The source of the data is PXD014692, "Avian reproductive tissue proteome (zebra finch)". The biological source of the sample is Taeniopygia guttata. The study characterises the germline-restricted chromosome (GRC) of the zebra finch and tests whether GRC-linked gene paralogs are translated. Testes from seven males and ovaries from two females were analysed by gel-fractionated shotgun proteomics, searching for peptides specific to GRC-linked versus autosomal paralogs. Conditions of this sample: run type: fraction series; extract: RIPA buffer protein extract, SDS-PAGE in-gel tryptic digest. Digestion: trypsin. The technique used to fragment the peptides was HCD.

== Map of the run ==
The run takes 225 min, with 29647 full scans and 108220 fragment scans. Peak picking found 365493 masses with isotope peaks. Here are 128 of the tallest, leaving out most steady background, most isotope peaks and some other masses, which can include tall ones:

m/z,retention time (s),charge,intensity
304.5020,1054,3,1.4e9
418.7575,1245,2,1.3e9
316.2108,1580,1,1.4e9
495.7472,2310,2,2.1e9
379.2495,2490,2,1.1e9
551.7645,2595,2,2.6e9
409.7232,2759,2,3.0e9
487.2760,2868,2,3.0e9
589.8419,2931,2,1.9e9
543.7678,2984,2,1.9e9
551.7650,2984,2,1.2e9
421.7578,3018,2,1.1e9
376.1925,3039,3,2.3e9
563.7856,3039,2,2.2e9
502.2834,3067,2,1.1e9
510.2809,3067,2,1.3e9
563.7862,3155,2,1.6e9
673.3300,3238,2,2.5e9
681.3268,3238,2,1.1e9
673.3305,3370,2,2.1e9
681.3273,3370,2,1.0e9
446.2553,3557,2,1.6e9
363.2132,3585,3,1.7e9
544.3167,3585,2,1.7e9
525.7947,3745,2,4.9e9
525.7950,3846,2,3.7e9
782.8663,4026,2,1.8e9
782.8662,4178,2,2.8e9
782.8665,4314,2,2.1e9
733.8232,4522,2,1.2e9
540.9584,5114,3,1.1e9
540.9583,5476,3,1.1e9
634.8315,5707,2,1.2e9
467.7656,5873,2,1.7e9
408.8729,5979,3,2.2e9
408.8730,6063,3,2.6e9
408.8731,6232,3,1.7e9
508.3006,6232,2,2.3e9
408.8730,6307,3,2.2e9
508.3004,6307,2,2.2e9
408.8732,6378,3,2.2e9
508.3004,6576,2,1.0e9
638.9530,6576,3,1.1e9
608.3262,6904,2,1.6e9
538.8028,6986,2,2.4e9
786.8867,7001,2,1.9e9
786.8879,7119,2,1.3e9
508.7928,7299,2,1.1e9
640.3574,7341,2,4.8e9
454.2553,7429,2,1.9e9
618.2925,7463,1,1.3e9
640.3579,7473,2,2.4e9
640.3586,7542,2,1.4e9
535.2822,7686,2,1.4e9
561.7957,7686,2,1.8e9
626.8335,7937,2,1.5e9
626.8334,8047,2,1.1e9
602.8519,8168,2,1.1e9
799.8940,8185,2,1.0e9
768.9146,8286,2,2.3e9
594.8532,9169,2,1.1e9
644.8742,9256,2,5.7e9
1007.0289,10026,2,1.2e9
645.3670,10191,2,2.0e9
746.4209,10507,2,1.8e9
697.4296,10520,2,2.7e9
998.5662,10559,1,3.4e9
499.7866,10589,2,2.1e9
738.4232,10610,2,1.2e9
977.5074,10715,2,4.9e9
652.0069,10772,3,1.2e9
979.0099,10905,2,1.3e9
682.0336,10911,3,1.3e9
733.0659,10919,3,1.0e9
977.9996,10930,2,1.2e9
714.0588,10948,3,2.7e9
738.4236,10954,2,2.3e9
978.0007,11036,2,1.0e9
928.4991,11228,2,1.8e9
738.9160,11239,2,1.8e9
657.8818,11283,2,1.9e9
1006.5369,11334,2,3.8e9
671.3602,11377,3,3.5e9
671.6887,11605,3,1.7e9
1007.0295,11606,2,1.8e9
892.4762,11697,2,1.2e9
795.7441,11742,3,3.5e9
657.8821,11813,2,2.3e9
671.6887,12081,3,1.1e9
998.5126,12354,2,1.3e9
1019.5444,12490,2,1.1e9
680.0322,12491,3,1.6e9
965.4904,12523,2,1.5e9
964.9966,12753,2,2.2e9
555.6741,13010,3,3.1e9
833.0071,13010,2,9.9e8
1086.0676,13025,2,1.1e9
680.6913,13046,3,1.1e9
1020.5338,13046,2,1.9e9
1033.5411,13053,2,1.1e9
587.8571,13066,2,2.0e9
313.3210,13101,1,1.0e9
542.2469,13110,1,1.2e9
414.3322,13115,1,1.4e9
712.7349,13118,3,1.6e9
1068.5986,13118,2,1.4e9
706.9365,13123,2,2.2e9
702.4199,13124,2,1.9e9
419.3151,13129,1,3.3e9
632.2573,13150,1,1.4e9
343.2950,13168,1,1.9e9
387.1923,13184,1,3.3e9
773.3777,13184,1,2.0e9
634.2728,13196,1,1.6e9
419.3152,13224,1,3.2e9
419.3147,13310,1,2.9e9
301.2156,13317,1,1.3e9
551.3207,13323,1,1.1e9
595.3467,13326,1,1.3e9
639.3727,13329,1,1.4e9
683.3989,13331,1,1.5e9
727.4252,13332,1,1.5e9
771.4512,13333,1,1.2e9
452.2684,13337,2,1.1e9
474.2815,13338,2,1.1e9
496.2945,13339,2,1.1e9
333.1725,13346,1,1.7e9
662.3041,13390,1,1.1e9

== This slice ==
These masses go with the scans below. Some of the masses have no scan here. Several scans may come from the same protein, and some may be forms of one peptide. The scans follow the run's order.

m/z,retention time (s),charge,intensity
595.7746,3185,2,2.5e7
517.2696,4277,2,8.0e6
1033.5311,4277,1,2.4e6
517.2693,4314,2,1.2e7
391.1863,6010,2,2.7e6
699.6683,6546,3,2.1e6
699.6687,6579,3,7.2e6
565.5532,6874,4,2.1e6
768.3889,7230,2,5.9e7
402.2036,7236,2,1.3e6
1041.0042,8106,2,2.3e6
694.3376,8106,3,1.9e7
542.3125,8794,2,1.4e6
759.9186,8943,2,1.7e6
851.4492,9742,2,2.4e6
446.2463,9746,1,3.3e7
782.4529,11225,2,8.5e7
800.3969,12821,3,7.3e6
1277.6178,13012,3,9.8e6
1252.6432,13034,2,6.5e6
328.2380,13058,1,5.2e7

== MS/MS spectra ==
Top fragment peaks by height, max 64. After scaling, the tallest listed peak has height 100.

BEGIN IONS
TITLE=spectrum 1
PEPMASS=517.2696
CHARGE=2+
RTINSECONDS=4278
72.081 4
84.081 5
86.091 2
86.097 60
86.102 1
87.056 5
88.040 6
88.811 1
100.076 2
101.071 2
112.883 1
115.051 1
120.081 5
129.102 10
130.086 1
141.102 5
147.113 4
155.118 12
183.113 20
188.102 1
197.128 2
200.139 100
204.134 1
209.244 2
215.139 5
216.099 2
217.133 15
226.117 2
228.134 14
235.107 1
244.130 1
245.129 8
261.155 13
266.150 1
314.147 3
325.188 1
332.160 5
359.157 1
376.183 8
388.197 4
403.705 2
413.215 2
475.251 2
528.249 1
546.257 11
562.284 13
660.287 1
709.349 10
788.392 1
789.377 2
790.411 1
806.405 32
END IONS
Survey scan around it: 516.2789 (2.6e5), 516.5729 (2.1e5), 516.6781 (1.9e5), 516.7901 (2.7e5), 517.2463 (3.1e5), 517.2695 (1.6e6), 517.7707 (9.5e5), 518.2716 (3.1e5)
Leading candidate: NLPFSVDNK
Match confidence: 99%
From: Cytochrome c oxidase subunit 7C, mitochondrial (H0Z8V3)
Marked peaks:
y1: 147.113
y2: 261.155
y3: 376.183
y4: 475.251
y5: 562.284
y6: 709.349
y7: 806.405
y7^2: 403.705
b2: 228.134
b3: 325.188
y1-H2O: 129.102
y1-NH3: 130.086
y2-NH3: 244.130
y3-NH3: 359.157
y7-H2O: 788.392
y7-NH3: 789.377
a1: 87.056
a2: 200.139
int PF-CO: 217.133
int FS: 235.107
int PF: 245.129
int PFS-H2O: 314.147
int PFS: 332.160
int PFSVD: 546.257
V immonium: 72.081
K-NH3 immonium: 84.081
L/I immonium: 86.097
D immonium: 88.040
F immonium: 120.081

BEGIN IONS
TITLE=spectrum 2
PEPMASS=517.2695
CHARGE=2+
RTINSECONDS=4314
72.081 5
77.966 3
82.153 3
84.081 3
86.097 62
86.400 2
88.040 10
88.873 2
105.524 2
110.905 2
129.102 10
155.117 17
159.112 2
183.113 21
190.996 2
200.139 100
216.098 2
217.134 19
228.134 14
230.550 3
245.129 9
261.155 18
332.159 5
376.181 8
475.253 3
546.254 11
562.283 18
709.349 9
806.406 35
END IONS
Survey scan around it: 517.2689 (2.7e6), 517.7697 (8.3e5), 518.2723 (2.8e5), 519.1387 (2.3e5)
Same precursor as scan 1. Recurring here: scan 1's b2, y2, y3, y4, y5, y6 and y7.
Leading candidate: NLPFSVDNK
Match confidence: 99%
From: Cytochrome c oxidase subunit 7C, mitochondrial (H0Z8V3)
Marked peaks:
y2: 261.155
y3: 376.181
y4: 475.253
y5: 562.283
y6: 709.349
y7: 806.406
b2: 228.134
y1-H2O: 129.102
a2: 200.139
int PF-CO: 217.134
int PF: 245.129
int PFS: 332.159
int PFSVD: 546.254
V immonium: 72.081
K-NH3 immonium: 84.081
L/I immonium: 86.097
D immonium: 88.040

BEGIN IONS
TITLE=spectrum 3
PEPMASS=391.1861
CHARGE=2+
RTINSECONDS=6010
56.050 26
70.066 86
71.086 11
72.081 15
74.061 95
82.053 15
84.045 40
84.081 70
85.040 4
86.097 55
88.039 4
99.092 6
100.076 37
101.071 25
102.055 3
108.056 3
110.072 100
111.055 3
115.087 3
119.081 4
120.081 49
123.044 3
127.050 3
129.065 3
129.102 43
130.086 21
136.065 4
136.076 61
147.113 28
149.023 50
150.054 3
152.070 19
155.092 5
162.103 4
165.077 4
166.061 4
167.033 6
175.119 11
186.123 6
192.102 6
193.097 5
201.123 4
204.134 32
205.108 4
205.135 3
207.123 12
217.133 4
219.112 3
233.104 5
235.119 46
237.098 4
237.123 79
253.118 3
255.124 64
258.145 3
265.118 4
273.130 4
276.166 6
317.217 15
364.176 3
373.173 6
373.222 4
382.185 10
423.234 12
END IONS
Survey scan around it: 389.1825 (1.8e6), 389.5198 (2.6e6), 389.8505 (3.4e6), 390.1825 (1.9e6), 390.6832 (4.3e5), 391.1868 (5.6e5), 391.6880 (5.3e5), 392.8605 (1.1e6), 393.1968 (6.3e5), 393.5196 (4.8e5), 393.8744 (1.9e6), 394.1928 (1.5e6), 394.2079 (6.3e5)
Leading candidate: no reliable match

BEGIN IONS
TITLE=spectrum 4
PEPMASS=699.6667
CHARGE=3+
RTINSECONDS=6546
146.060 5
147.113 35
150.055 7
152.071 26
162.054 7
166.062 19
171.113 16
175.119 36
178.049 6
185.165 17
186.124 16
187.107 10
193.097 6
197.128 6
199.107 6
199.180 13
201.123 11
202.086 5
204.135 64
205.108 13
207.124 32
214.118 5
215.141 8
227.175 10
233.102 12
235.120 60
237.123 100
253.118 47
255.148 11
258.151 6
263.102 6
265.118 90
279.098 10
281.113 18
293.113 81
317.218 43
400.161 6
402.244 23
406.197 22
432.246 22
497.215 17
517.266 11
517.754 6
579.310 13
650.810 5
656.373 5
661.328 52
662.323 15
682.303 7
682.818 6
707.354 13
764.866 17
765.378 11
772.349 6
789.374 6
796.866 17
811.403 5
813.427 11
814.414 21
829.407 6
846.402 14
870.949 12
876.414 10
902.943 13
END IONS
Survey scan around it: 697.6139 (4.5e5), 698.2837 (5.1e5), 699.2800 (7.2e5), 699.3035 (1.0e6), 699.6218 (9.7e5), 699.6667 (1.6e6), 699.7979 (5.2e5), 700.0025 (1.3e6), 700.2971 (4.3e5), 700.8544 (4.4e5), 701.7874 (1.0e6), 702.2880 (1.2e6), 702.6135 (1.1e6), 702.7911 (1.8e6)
Leading candidate: YELVDISQDNALREEM(ox)R
Match confidence: 90%
From: SH3 domain-binding glutamic acid-rich-like protein 3 (SH3BGRL3, H0YS03)
Marked peaks:
y1: 175.119
y8^2: 517.754
y11^2: 682.818
y13^2: 796.866
y14^2: 846.402
y15^2: 902.943
b2: 293.113
b3: 406.197
y11-CH4SO^2: 650.810
y13-CH4SO^2: 764.866
y15-CH4SO^2: 870.949
a2: 265.118

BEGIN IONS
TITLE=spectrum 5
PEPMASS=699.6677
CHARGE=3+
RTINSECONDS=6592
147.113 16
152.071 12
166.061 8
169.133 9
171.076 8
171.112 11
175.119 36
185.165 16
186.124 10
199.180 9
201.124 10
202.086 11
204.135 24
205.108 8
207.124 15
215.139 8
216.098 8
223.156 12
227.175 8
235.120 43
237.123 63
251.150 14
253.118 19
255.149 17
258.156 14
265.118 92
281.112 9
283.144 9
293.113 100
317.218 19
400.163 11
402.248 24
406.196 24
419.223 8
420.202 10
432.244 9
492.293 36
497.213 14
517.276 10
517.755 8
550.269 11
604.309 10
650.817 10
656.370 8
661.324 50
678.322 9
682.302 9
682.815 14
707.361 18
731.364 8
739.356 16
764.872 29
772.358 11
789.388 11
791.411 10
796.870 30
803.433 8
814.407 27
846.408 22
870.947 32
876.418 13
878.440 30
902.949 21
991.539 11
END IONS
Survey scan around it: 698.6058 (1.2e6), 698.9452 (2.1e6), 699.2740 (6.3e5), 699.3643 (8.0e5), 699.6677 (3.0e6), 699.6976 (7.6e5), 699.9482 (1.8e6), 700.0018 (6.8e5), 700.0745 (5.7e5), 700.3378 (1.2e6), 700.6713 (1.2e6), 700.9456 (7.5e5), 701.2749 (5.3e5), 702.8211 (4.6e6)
The same precursor as scan 4. The peaks in common include scan 4's b2, b3, y1, y8^2, y11^2, y13^2, y14^2 and y15^2.
Leading candidate: YELVDISQDNALREEM(ox)R
Match confidence: 90%
From: SH3 domain-binding glutamic acid-rich-like protein 3 (SH3BGRL3, H0YS03)
Marked peaks:
y1: 175.119
y8^2: 517.755
y11^2: 682.815
y12^2: 739.356
y13^2: 796.870
y14^2: 846.408
y15^2: 902.949
b2: 293.113
b3: 406.196
y2-CH4SO: 258.156
y11-CH4SO^2: 650.817
y12-CH4SO^2: 707.361
y13-CH4SO^2: 764.872
y14-CH4SO^2: 814.407
y15-CH4SO^2: 870.947
a2: 265.118
Looks chimeric with: HILQPVDNSTISLQMGTNK [z=3] - y1 147.113, b2 251.150, y4 419.223, b4 492.293, y5 550.269, y6 678.322, y7 791.411, y8 878.440

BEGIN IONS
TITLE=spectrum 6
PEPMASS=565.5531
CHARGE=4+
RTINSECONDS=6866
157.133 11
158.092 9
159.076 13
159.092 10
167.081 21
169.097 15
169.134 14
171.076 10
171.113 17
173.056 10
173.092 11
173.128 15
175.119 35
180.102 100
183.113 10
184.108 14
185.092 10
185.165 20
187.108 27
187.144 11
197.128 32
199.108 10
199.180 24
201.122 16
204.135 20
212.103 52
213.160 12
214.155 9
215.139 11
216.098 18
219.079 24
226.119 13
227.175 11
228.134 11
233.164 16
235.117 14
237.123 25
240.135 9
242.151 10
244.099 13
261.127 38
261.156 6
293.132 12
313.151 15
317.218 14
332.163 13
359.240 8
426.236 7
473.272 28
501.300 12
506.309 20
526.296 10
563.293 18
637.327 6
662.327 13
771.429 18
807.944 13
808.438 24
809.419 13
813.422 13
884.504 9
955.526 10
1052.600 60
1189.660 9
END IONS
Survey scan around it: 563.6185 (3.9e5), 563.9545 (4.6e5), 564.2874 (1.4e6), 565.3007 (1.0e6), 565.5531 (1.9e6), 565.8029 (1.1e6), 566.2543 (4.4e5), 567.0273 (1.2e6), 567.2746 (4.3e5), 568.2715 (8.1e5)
Leading candidate: LM(ox)ATPNPTNIHPALGAHFIAR via the M+1 peak
Match confidence: 95%
From: RNA binding protein, mRNA processing factor 2 (A0A674HKB3)
Marked peaks:
y1: 175.119
y3: 359.240
y4: 506.309
y7: 771.429
y8: 884.504
y10: 1052.600
y11: 1189.660
y15^2: 807.944
b2: 261.127
b3: 332.163
y1-NH3: 158.092
b2-CH4SO: 197.128
int ALG: 242.151
int TPN: 313.151
int PTNI: 426.236
int PTNIH: 563.293
int PNPTNI: 637.327
y15^2 M+1: 808.438

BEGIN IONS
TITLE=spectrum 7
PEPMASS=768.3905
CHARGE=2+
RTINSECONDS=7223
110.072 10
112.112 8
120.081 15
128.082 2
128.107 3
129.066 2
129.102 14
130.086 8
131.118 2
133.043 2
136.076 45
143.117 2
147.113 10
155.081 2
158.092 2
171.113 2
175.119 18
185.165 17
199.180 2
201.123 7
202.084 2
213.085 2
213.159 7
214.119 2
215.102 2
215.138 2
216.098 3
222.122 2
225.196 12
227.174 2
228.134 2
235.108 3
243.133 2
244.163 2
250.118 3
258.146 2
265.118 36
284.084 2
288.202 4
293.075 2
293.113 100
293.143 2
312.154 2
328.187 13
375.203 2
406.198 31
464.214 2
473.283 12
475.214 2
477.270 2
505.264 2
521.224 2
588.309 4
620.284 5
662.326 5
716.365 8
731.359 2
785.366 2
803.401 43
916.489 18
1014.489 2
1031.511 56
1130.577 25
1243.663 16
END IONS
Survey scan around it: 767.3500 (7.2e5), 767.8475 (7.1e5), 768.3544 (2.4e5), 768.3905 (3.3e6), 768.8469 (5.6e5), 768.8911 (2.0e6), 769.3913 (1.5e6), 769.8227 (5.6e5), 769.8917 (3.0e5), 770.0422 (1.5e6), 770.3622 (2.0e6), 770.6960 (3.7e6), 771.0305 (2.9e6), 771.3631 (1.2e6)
Compared with scan 4, the neutral mass is about 561.21 Da lighter. Shared peaks include that scan's b2, b3 and y1.
Leading candidate: YELVDISQDNALR
Match confidence: 99%
From: SH3 domain-binding glutamic acid-rich-like protein 3 (SH3BGRL3, H0YS03)
Marked peaks:
y1: 175.119
y2: 288.202
y4: 473.283
y5: 588.309
y6: 716.365
y7: 803.401
y8: 916.489
y9: 1031.511
y10: 1130.577
y11: 1243.663
b2: 293.113
b3: 406.198
b4: 505.264
y1-NH3: 158.092
y9-NH3: 1014.489
a2: 265.118
a4: 477.270
int LV-CO: 185.165
int IS: 201.123
int LV: 213.159
int VD: 215.102
int EL-CO: 215.138
int SQ: 216.098
int EL: 243.133
int LVD: 328.187
Y immonium: 136.076

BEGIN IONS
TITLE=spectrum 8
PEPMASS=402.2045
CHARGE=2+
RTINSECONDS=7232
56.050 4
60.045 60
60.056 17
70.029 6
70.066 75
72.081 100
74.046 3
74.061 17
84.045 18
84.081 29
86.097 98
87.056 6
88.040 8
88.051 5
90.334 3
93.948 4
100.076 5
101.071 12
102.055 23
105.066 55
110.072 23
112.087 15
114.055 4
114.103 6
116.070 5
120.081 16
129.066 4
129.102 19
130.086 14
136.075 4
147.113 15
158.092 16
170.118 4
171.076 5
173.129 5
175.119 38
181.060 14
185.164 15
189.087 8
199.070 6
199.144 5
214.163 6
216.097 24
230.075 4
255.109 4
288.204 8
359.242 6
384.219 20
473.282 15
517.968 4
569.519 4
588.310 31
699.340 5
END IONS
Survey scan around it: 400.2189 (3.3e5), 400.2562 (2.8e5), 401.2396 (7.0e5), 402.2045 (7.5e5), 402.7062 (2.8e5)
Relative to scan 7, the neutral mass is about 732.37 Da lighter. Recurring here: that scan's y1, y2, y4 and y5.
Leading candidate: SQDNALR
Match confidence: 99%
From: SH3 domain-binding glutamic acid-rich-like protein 3 (SH3BGRL3, H0YS03)
Marked peaks:
y1: 175.119
y2: 288.204
y3: 359.242
y4: 473.282
y5: 588.310
b2: 216.097
y1-NH3: 158.092
y6-NH3: 699.340
b2-NH3: 199.070
a1: 60.045
Q-NH3 immonium: 84.045
L/I immonium: 86.097
N immonium: 87.056
D immonium: 88.040
Q immonium: 101.071
R-NH3 immonium: 112.087

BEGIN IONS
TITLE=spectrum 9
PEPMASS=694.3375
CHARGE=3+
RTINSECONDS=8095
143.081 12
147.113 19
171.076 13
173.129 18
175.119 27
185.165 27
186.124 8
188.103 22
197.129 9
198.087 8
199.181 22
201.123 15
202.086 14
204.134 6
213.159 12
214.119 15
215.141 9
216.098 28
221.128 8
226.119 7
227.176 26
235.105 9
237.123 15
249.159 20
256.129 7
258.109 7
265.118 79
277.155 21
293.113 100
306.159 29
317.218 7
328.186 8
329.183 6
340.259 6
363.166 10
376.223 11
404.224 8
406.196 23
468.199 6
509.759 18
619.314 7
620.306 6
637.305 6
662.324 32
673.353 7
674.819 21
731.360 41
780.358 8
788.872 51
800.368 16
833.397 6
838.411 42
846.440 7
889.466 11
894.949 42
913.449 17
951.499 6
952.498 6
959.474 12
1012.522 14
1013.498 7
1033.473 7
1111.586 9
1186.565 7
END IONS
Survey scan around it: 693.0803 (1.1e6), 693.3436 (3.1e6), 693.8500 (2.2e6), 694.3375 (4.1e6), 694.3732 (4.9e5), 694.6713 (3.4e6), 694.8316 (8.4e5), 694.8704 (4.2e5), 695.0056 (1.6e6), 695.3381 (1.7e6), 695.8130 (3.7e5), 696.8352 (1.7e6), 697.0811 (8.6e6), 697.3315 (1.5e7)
Relative to scan 4, this peptide measures about 15.99 Da lighter. The peaks in common include scan 4's b2, b3 and y1. Shifted by that mass, divided by the ion's charge: that scan's y8^2 to 509.759, y11^2 to 674.819, y13^2 to 788.872, y14^2 to 838.411, y15^2 to 894.949.
Leading candidate: YELVDISQDNALREEMR
Match confidence: 99%
From: SH3 domain-binding glutamic acid-rich-like protein 3 (SH3BGRL3, H0YS03)
Marked peaks:
y1: 175.119
y2: 306.159
y8^2: 509.759
y11^2: 674.819
y12^2: 731.360
y13^2: 788.872
y14^2: 838.411
y15^2: 894.949
y16^2: 959.474
b2: 293.113
b3: 406.196
y13-NH3^2: 780.358
a2: 265.118
int IS-CO: 173.129
int LV-CO: 185.165
int SQ-CO: 188.103
int SQ-H2O: 198.087
int IS: 201.123
int LV: 213.159
int SQ: 216.098
int LVD: 328.186
int ISQ: 329.183

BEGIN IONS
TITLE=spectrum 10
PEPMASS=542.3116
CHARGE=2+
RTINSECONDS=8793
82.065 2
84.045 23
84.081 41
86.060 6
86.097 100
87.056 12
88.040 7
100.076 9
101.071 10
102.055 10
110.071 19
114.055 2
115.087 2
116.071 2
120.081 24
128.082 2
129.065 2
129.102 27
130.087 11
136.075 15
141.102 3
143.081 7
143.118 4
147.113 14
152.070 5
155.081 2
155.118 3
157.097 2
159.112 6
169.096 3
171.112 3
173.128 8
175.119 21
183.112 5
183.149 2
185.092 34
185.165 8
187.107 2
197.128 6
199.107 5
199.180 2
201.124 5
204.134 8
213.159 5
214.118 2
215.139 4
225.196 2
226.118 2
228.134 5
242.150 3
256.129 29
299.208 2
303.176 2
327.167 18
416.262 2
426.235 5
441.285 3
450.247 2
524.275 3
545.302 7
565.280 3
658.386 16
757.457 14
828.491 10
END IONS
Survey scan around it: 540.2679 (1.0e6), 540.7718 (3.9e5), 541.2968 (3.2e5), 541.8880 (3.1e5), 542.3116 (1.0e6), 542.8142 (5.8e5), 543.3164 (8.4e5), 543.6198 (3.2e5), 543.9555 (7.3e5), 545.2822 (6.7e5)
Leading candidate: (ac)-AAAAVLELQR
Match confidence: 99%
From: Proteasome 26S subunit, non-ATPase 11 (PSMD11, H0YVA9)
Marked peaks:
y1: 175.119
y2: 303.176
y3: 416.262
y4: 545.302
y5: 658.386
y6: 757.457
y7: 828.491
b1: 114.055
b2: 185.092
b3: 256.129
b4: 327.167
b5: 426.235
a1: 86.060
a2: 157.097
a3: 228.134
int AA-CO: 115.087
int AA: 143.081
int AV-CO: 143.118
int AV: 171.112
int VL-CO: 185.165
int VL: 213.159
int AAA: 214.118
int LQ: 242.150
E-H2O immonium: 84.045
L/I immonium: 86.097
Q immonium: 101.071
E immonium: 102.055

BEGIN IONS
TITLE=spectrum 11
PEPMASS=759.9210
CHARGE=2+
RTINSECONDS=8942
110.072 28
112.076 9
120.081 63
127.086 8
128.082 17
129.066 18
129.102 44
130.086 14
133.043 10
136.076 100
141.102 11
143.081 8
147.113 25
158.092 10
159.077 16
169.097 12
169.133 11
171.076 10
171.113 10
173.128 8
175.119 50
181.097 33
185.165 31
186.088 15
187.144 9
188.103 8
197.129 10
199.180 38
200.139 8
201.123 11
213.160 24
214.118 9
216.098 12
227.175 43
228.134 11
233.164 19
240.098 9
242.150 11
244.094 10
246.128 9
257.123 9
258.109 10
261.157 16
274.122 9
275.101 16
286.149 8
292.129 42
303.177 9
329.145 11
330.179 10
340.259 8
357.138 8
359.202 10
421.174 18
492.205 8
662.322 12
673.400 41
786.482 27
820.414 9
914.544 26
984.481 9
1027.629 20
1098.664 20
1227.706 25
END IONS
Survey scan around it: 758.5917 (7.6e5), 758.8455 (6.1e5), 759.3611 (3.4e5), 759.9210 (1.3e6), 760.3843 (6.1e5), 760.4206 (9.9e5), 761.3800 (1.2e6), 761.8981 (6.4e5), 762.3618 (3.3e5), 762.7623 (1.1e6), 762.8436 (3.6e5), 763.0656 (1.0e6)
Leading candidate: YQEALQLGSQLLR
Match confidence: 99%
From: Proteasome 26S subunit, non-ATPase 11 (PSMD11, H0YVA9)
Marked peaks:
y1: 175.119
y6: 673.400
y7: 786.482
y8: 914.544
y9: 1027.629
y10: 1098.664
y11: 1227.706
b2: 292.129
b3: 421.174
b4: 492.205
y1-NH3: 158.092
b2-H2O: 274.122
b2-NH3: 275.101
int QEA: 329.145
Y immonium: 136.076

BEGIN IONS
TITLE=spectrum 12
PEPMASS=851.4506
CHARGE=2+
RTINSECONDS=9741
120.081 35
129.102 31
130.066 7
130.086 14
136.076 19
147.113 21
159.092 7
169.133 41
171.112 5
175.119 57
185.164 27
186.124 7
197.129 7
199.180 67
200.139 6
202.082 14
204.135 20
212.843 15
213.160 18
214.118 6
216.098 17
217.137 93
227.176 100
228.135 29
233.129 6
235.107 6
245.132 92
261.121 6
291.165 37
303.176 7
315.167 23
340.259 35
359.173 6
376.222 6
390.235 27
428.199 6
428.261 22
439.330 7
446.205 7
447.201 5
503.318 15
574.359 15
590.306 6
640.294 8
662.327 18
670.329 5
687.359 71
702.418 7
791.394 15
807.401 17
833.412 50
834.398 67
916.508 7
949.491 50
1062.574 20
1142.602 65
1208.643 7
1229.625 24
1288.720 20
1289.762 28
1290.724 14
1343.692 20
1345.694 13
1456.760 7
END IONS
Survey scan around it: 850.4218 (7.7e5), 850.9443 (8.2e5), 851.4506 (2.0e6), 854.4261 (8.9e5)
Leading candidate: IMLNSPEDVQALVSGK via the M+1 peak
Match confidence: 99%
From: Proteasome 26S subunit, non-ATPase 11 (PSMD11, H0YVA9)
Marked peaks:
y1: 147.113
y2: 204.135
y3: 291.165
y4: 390.235
y5: 503.318
y6: 574.359
y7: 702.418
y9: 916.508
y11: 1142.602
y12: 1229.625
y13: 1343.692
y14: 1456.760
b2: 245.132
y1-H2O: 129.102
y1-NH3: 130.086
y2-H2O: 186.124
a2: 217.137
int LNS: 315.167
int MLN: 359.173
int MLNS: 446.205
int PEDVQA: 640.294

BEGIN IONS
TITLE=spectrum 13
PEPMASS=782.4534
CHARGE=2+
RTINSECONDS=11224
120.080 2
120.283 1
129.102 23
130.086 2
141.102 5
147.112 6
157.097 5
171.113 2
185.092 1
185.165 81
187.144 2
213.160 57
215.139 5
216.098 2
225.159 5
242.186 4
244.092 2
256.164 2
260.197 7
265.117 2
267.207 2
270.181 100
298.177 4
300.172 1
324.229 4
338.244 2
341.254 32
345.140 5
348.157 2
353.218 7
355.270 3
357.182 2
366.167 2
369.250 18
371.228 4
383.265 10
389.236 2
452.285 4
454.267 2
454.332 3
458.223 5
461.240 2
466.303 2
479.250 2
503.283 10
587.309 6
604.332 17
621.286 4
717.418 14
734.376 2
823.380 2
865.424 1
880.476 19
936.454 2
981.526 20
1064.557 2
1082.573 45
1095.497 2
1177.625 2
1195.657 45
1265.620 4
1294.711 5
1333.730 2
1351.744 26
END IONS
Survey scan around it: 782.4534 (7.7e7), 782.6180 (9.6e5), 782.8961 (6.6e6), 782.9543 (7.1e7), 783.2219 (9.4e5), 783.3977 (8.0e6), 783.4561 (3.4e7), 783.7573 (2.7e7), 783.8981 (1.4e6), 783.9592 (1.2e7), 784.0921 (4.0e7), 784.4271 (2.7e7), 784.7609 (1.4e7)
Leading candidate: VLGVLTTYLTNELK
Match confidence: 99%
From: Chromosome 19 open reading frame 12 (LOC115496888, H0ZF75)
Marked peaks:
y1: 147.112
y2: 260.197
y3: 389.236
y4: 503.283
y5: 604.332
y6: 717.418
y7: 880.476
y8: 981.526
y9: 1082.573
y10: 1195.657
y12: 1351.744
b2: 213.160
b3: 270.181
b4: 369.250
y1-H2O: 129.102
y1-NH3: 130.086
y3-H2O: 371.228
y5-NH3: 587.309
y9-H2O: 1064.557
y12-H2O: 1333.730
a2: 185.165
a3: 242.186
a4: 341.254
int GV: 157.097
int LG: 171.113
int LT-CO: 187.144
int LT: 215.139
int TN: 216.098
int NE: 244.092
int TY: 265.117
int TNE: 345.140
int TTY-H2O: 348.157
int TTY: 366.167
int LGVL: 383.265
int LTNE: 458.223
int LTTY: 479.250

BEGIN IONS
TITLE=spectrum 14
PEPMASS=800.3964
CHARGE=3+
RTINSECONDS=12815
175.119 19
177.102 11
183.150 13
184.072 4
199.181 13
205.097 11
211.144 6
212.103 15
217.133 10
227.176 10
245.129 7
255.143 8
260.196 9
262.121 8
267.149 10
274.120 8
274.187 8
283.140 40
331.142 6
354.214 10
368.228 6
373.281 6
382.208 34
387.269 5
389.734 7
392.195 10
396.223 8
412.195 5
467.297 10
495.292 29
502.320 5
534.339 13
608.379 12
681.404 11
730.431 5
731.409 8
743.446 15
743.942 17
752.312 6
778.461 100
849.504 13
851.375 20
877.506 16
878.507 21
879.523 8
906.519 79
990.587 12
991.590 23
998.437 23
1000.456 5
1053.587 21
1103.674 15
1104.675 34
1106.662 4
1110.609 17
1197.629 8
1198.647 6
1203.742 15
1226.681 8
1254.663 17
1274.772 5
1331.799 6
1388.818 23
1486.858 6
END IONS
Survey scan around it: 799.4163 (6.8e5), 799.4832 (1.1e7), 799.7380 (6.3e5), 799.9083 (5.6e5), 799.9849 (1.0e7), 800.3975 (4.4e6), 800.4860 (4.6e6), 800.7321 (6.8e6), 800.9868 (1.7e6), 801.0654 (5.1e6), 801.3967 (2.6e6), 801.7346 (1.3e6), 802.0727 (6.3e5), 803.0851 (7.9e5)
Leading candidate: LLAM(ox)M(ox)C(cam)VFFGSGFGAPFFIVR
Match confidence: 99%
From: Cytochrome c oxidase subunit 7C, mitochondrial (H0Z8V3)
Marked peaks:
y1: 175.119
y2: 274.187
y3: 387.269
y4: 534.339
y5: 681.404
y6: 778.461
y6^2: 389.734
y7: 849.504
y8: 906.519
y9: 1053.587
y10: 1110.609
y11: 1197.629
y12: 1254.663
b2: 227.176
b6: 752.312
b7: 851.375
a2: 199.181
int FG-CO: 177.102
int FG: 205.097
int PF-CO: 217.133
int PF: 245.129
int GFG: 262.121
int PFF: 392.195
Looks chimeric with: IPGGAVLIFEVELLK [z=2] - b2 211.144, y2 260.196, y3 373.281, b5 396.223, b6 495.292, y4 502.320, b7 608.379, y6 730.431, y7 877.506, y8 990.587, y9 1103.674

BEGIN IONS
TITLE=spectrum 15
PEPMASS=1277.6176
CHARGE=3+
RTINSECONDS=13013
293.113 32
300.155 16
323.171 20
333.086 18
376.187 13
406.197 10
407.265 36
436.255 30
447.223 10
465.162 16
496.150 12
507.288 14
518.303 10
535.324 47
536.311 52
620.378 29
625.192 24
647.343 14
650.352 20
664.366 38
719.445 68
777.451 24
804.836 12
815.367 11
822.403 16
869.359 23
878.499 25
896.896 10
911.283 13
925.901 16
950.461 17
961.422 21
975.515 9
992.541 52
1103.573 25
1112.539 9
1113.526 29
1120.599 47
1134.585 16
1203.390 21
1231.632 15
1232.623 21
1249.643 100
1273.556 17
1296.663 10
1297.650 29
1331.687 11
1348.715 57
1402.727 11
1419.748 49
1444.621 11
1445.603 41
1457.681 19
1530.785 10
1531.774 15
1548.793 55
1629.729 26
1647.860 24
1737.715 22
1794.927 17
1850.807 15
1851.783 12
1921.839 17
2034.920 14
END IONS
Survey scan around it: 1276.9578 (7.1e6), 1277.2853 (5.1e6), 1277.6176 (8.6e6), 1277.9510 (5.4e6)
Leading candidate: AIPPQIVN(deam)GDQYC(cam)GDYELFVEAVEQNTLQEFLK via the M+2 peak
Match confidence: 85%
Other possibilities: AIPPQIVNGDQ(deam)YC(cam)GDYELFVEAVEQNTLQEFLK via the M+2 peak, probability 5%
From: SH3 domain-binding glutamic acid-rich-like protein 3 (SH3BGRL3, H0YS03)
Marked peaks for the leading candidate:
y3: 407.265
y4: 536.311
y5: 664.366
y6: 777.451
y7: 878.499
y8: 992.541
y9: 1120.599
y10: 1249.643
y11: 1348.715
y12: 1419.748
y13: 1548.793
y14: 1647.860
y15: 1794.927
b5: 507.288
b6: 620.378
b7: 719.445
b11: 1134.585
b12: 1297.650
b13: 1457.681
b15: 1629.729
b17: 1921.839
b18: 2034.920
y4-H2O: 518.303
y5-NH3: 647.343
y8-NH3: 975.515
y9-NH3: 1103.573
y10-H2O: 1231.632
y10-NH3: 1232.623
y11-NH3: 1331.687
y12-NH3: 1402.727
y13-H2O: 1530.785
y13-NH3: 1531.774
int YE: 293.113
int VEA: 300.155
int PPQ: 323.171
int C(cam)GD: 333.086
int FVE: 376.187
int YEL: 406.197
int IPPQ: 436.255
int FVEA: 447.223
int GDYE: 465.162
int YC(cam)GD: 496.150
int PPQIV: 535.324
int PPQIVN(deam): 650.352

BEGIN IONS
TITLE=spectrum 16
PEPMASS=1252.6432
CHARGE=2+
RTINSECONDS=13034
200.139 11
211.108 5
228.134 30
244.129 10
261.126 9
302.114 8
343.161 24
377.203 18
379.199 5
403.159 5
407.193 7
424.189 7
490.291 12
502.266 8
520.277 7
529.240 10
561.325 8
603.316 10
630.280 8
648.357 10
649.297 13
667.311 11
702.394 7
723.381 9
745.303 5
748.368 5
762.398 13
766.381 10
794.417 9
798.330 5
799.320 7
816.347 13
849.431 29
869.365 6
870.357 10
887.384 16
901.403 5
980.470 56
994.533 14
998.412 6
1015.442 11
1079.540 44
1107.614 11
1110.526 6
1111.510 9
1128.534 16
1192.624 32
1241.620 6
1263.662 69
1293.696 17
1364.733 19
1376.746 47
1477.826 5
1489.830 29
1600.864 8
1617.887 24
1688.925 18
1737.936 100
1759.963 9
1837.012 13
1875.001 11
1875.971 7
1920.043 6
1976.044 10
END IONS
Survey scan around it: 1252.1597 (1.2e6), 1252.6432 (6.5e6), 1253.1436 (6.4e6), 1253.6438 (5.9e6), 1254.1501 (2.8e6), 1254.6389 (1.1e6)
Leading candidate: NLDWTDAAQLIALVMSNSALTEK
Match confidence: 99%
From: Chromosome 19 open reading frame 12 (LOC115496888, H0ZF75)
Marked peaks:
y3: 377.203
y4: 490.291
y5: 561.325
y6: 648.357
y7: 762.398
y8: 849.431
y9: 980.470
y10: 1079.540
y11: 1192.624
y12: 1263.662
y13: 1376.746
y14: 1489.830
y15: 1617.887
y16: 1688.925
y17: 1759.963
y18: 1875.001
y19: 1976.044
b2: 228.134
b3: 343.161
b4: 529.240
b7: 816.347
b8: 887.384
b9: 1015.442
b10: 1128.534
b11: 1241.620
y15-NH3: 1600.864
b2-NH3: 211.108
b7-NH3: 799.320
b8-NH3: 870.357
b10-H2O: 1110.526
b10-NH3: 1111.510
a2: 200.139
int DW: 302.114
int DWT: 403.159

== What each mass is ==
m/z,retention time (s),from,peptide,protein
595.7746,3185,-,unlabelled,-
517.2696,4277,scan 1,NLPFSVDNK,"Cytochrome c oxidase subunit 7C, mitochondrial (H0Z8V3)"
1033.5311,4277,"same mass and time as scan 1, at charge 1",NLPFSVDNK,"Cytochrome c oxidase subunit 7C, mitochondrial (H0Z8V3)"
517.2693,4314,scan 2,NLPFSVDNK,"Cytochrome c oxidase subunit 7C, mitochondrial (H0Z8V3)"
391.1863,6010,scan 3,unlabelled,-
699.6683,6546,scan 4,YELVDISQDNALREEM(ox)R,SH3BGRL3
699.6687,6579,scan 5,YELVDISQDNALREEM(ox)R,SH3BGRL3
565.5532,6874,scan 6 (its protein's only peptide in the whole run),LM(ox)ATPNPTNIHPALGAHFIAR via the M+1 peak,"RNA binding protein, mRNA processing factor 2 (A0A674HKB3) (rests on one peptide)"
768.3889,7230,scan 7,YELVDISQDNALR,SH3BGRL3
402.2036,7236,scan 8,SQDNALR,SH3BGRL3
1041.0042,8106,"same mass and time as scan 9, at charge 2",YELVDISQDNALREEMR,SH3BGRL3
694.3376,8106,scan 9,YELVDISQDNALREEMR,SH3BGRL3
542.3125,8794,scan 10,(ac)-AAAAVLELQR,PSMD11
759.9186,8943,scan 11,YQEALQLGSQLLR,PSMD11
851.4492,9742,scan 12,IMLNSPEDVQALVSGK via the M+1 peak,PSMD11
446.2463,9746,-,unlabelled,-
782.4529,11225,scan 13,VLGVLTTYLTNELK,Chromosome 19 open reading frame 12 (H0ZF75)
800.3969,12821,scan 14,LLAM(ox)M(ox)C(cam)VFFGSGFGAPFFIVR,"Cytochrome c oxidase subunit 7C, mitochondrial (H0Z8V3)"
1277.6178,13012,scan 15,AIPPQIVN(deam)GDQYC(cam)GDYELFVEAVEQNTLQEFLK via the M+2 peak,SH3BGRL3
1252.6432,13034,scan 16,NLDWTDAAQLIALVMSNSALTEK,Chromosome 19 open reading frame 12 (H0ZF75)
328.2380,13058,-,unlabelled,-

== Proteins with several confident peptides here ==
- Scans 1, 2 and 14: 2 peptides of Cytochrome c oxidase subunit 7C, mitochondrial (H0Z8V3). These scans cover residues 38-46 and 49-69 of its 75 residues.
- Scans 4, 5, 7, 8, 9 and 15: 4 peptides of SH3 domain-binding glutamic acid-rich-like protein 3 (SH3BGRL3, H0YS03). These scans cover residues 438-454 and 462-494 of its 496 residues.
- Scans 10, 11 and 12: 3 peptides of Proteasome 26S subunit, non-ATPase 11 (PSMD11, H0YVA9). These scans cover residues 2-11, 143-155 and 259-274 of its 420 residues.
- Scans 13 and 16: 2 peptides of Chromosome 19 open reading frame 12 (LOC115496888, H0ZF75). These scans cover residues 113-149 of its 156 residues.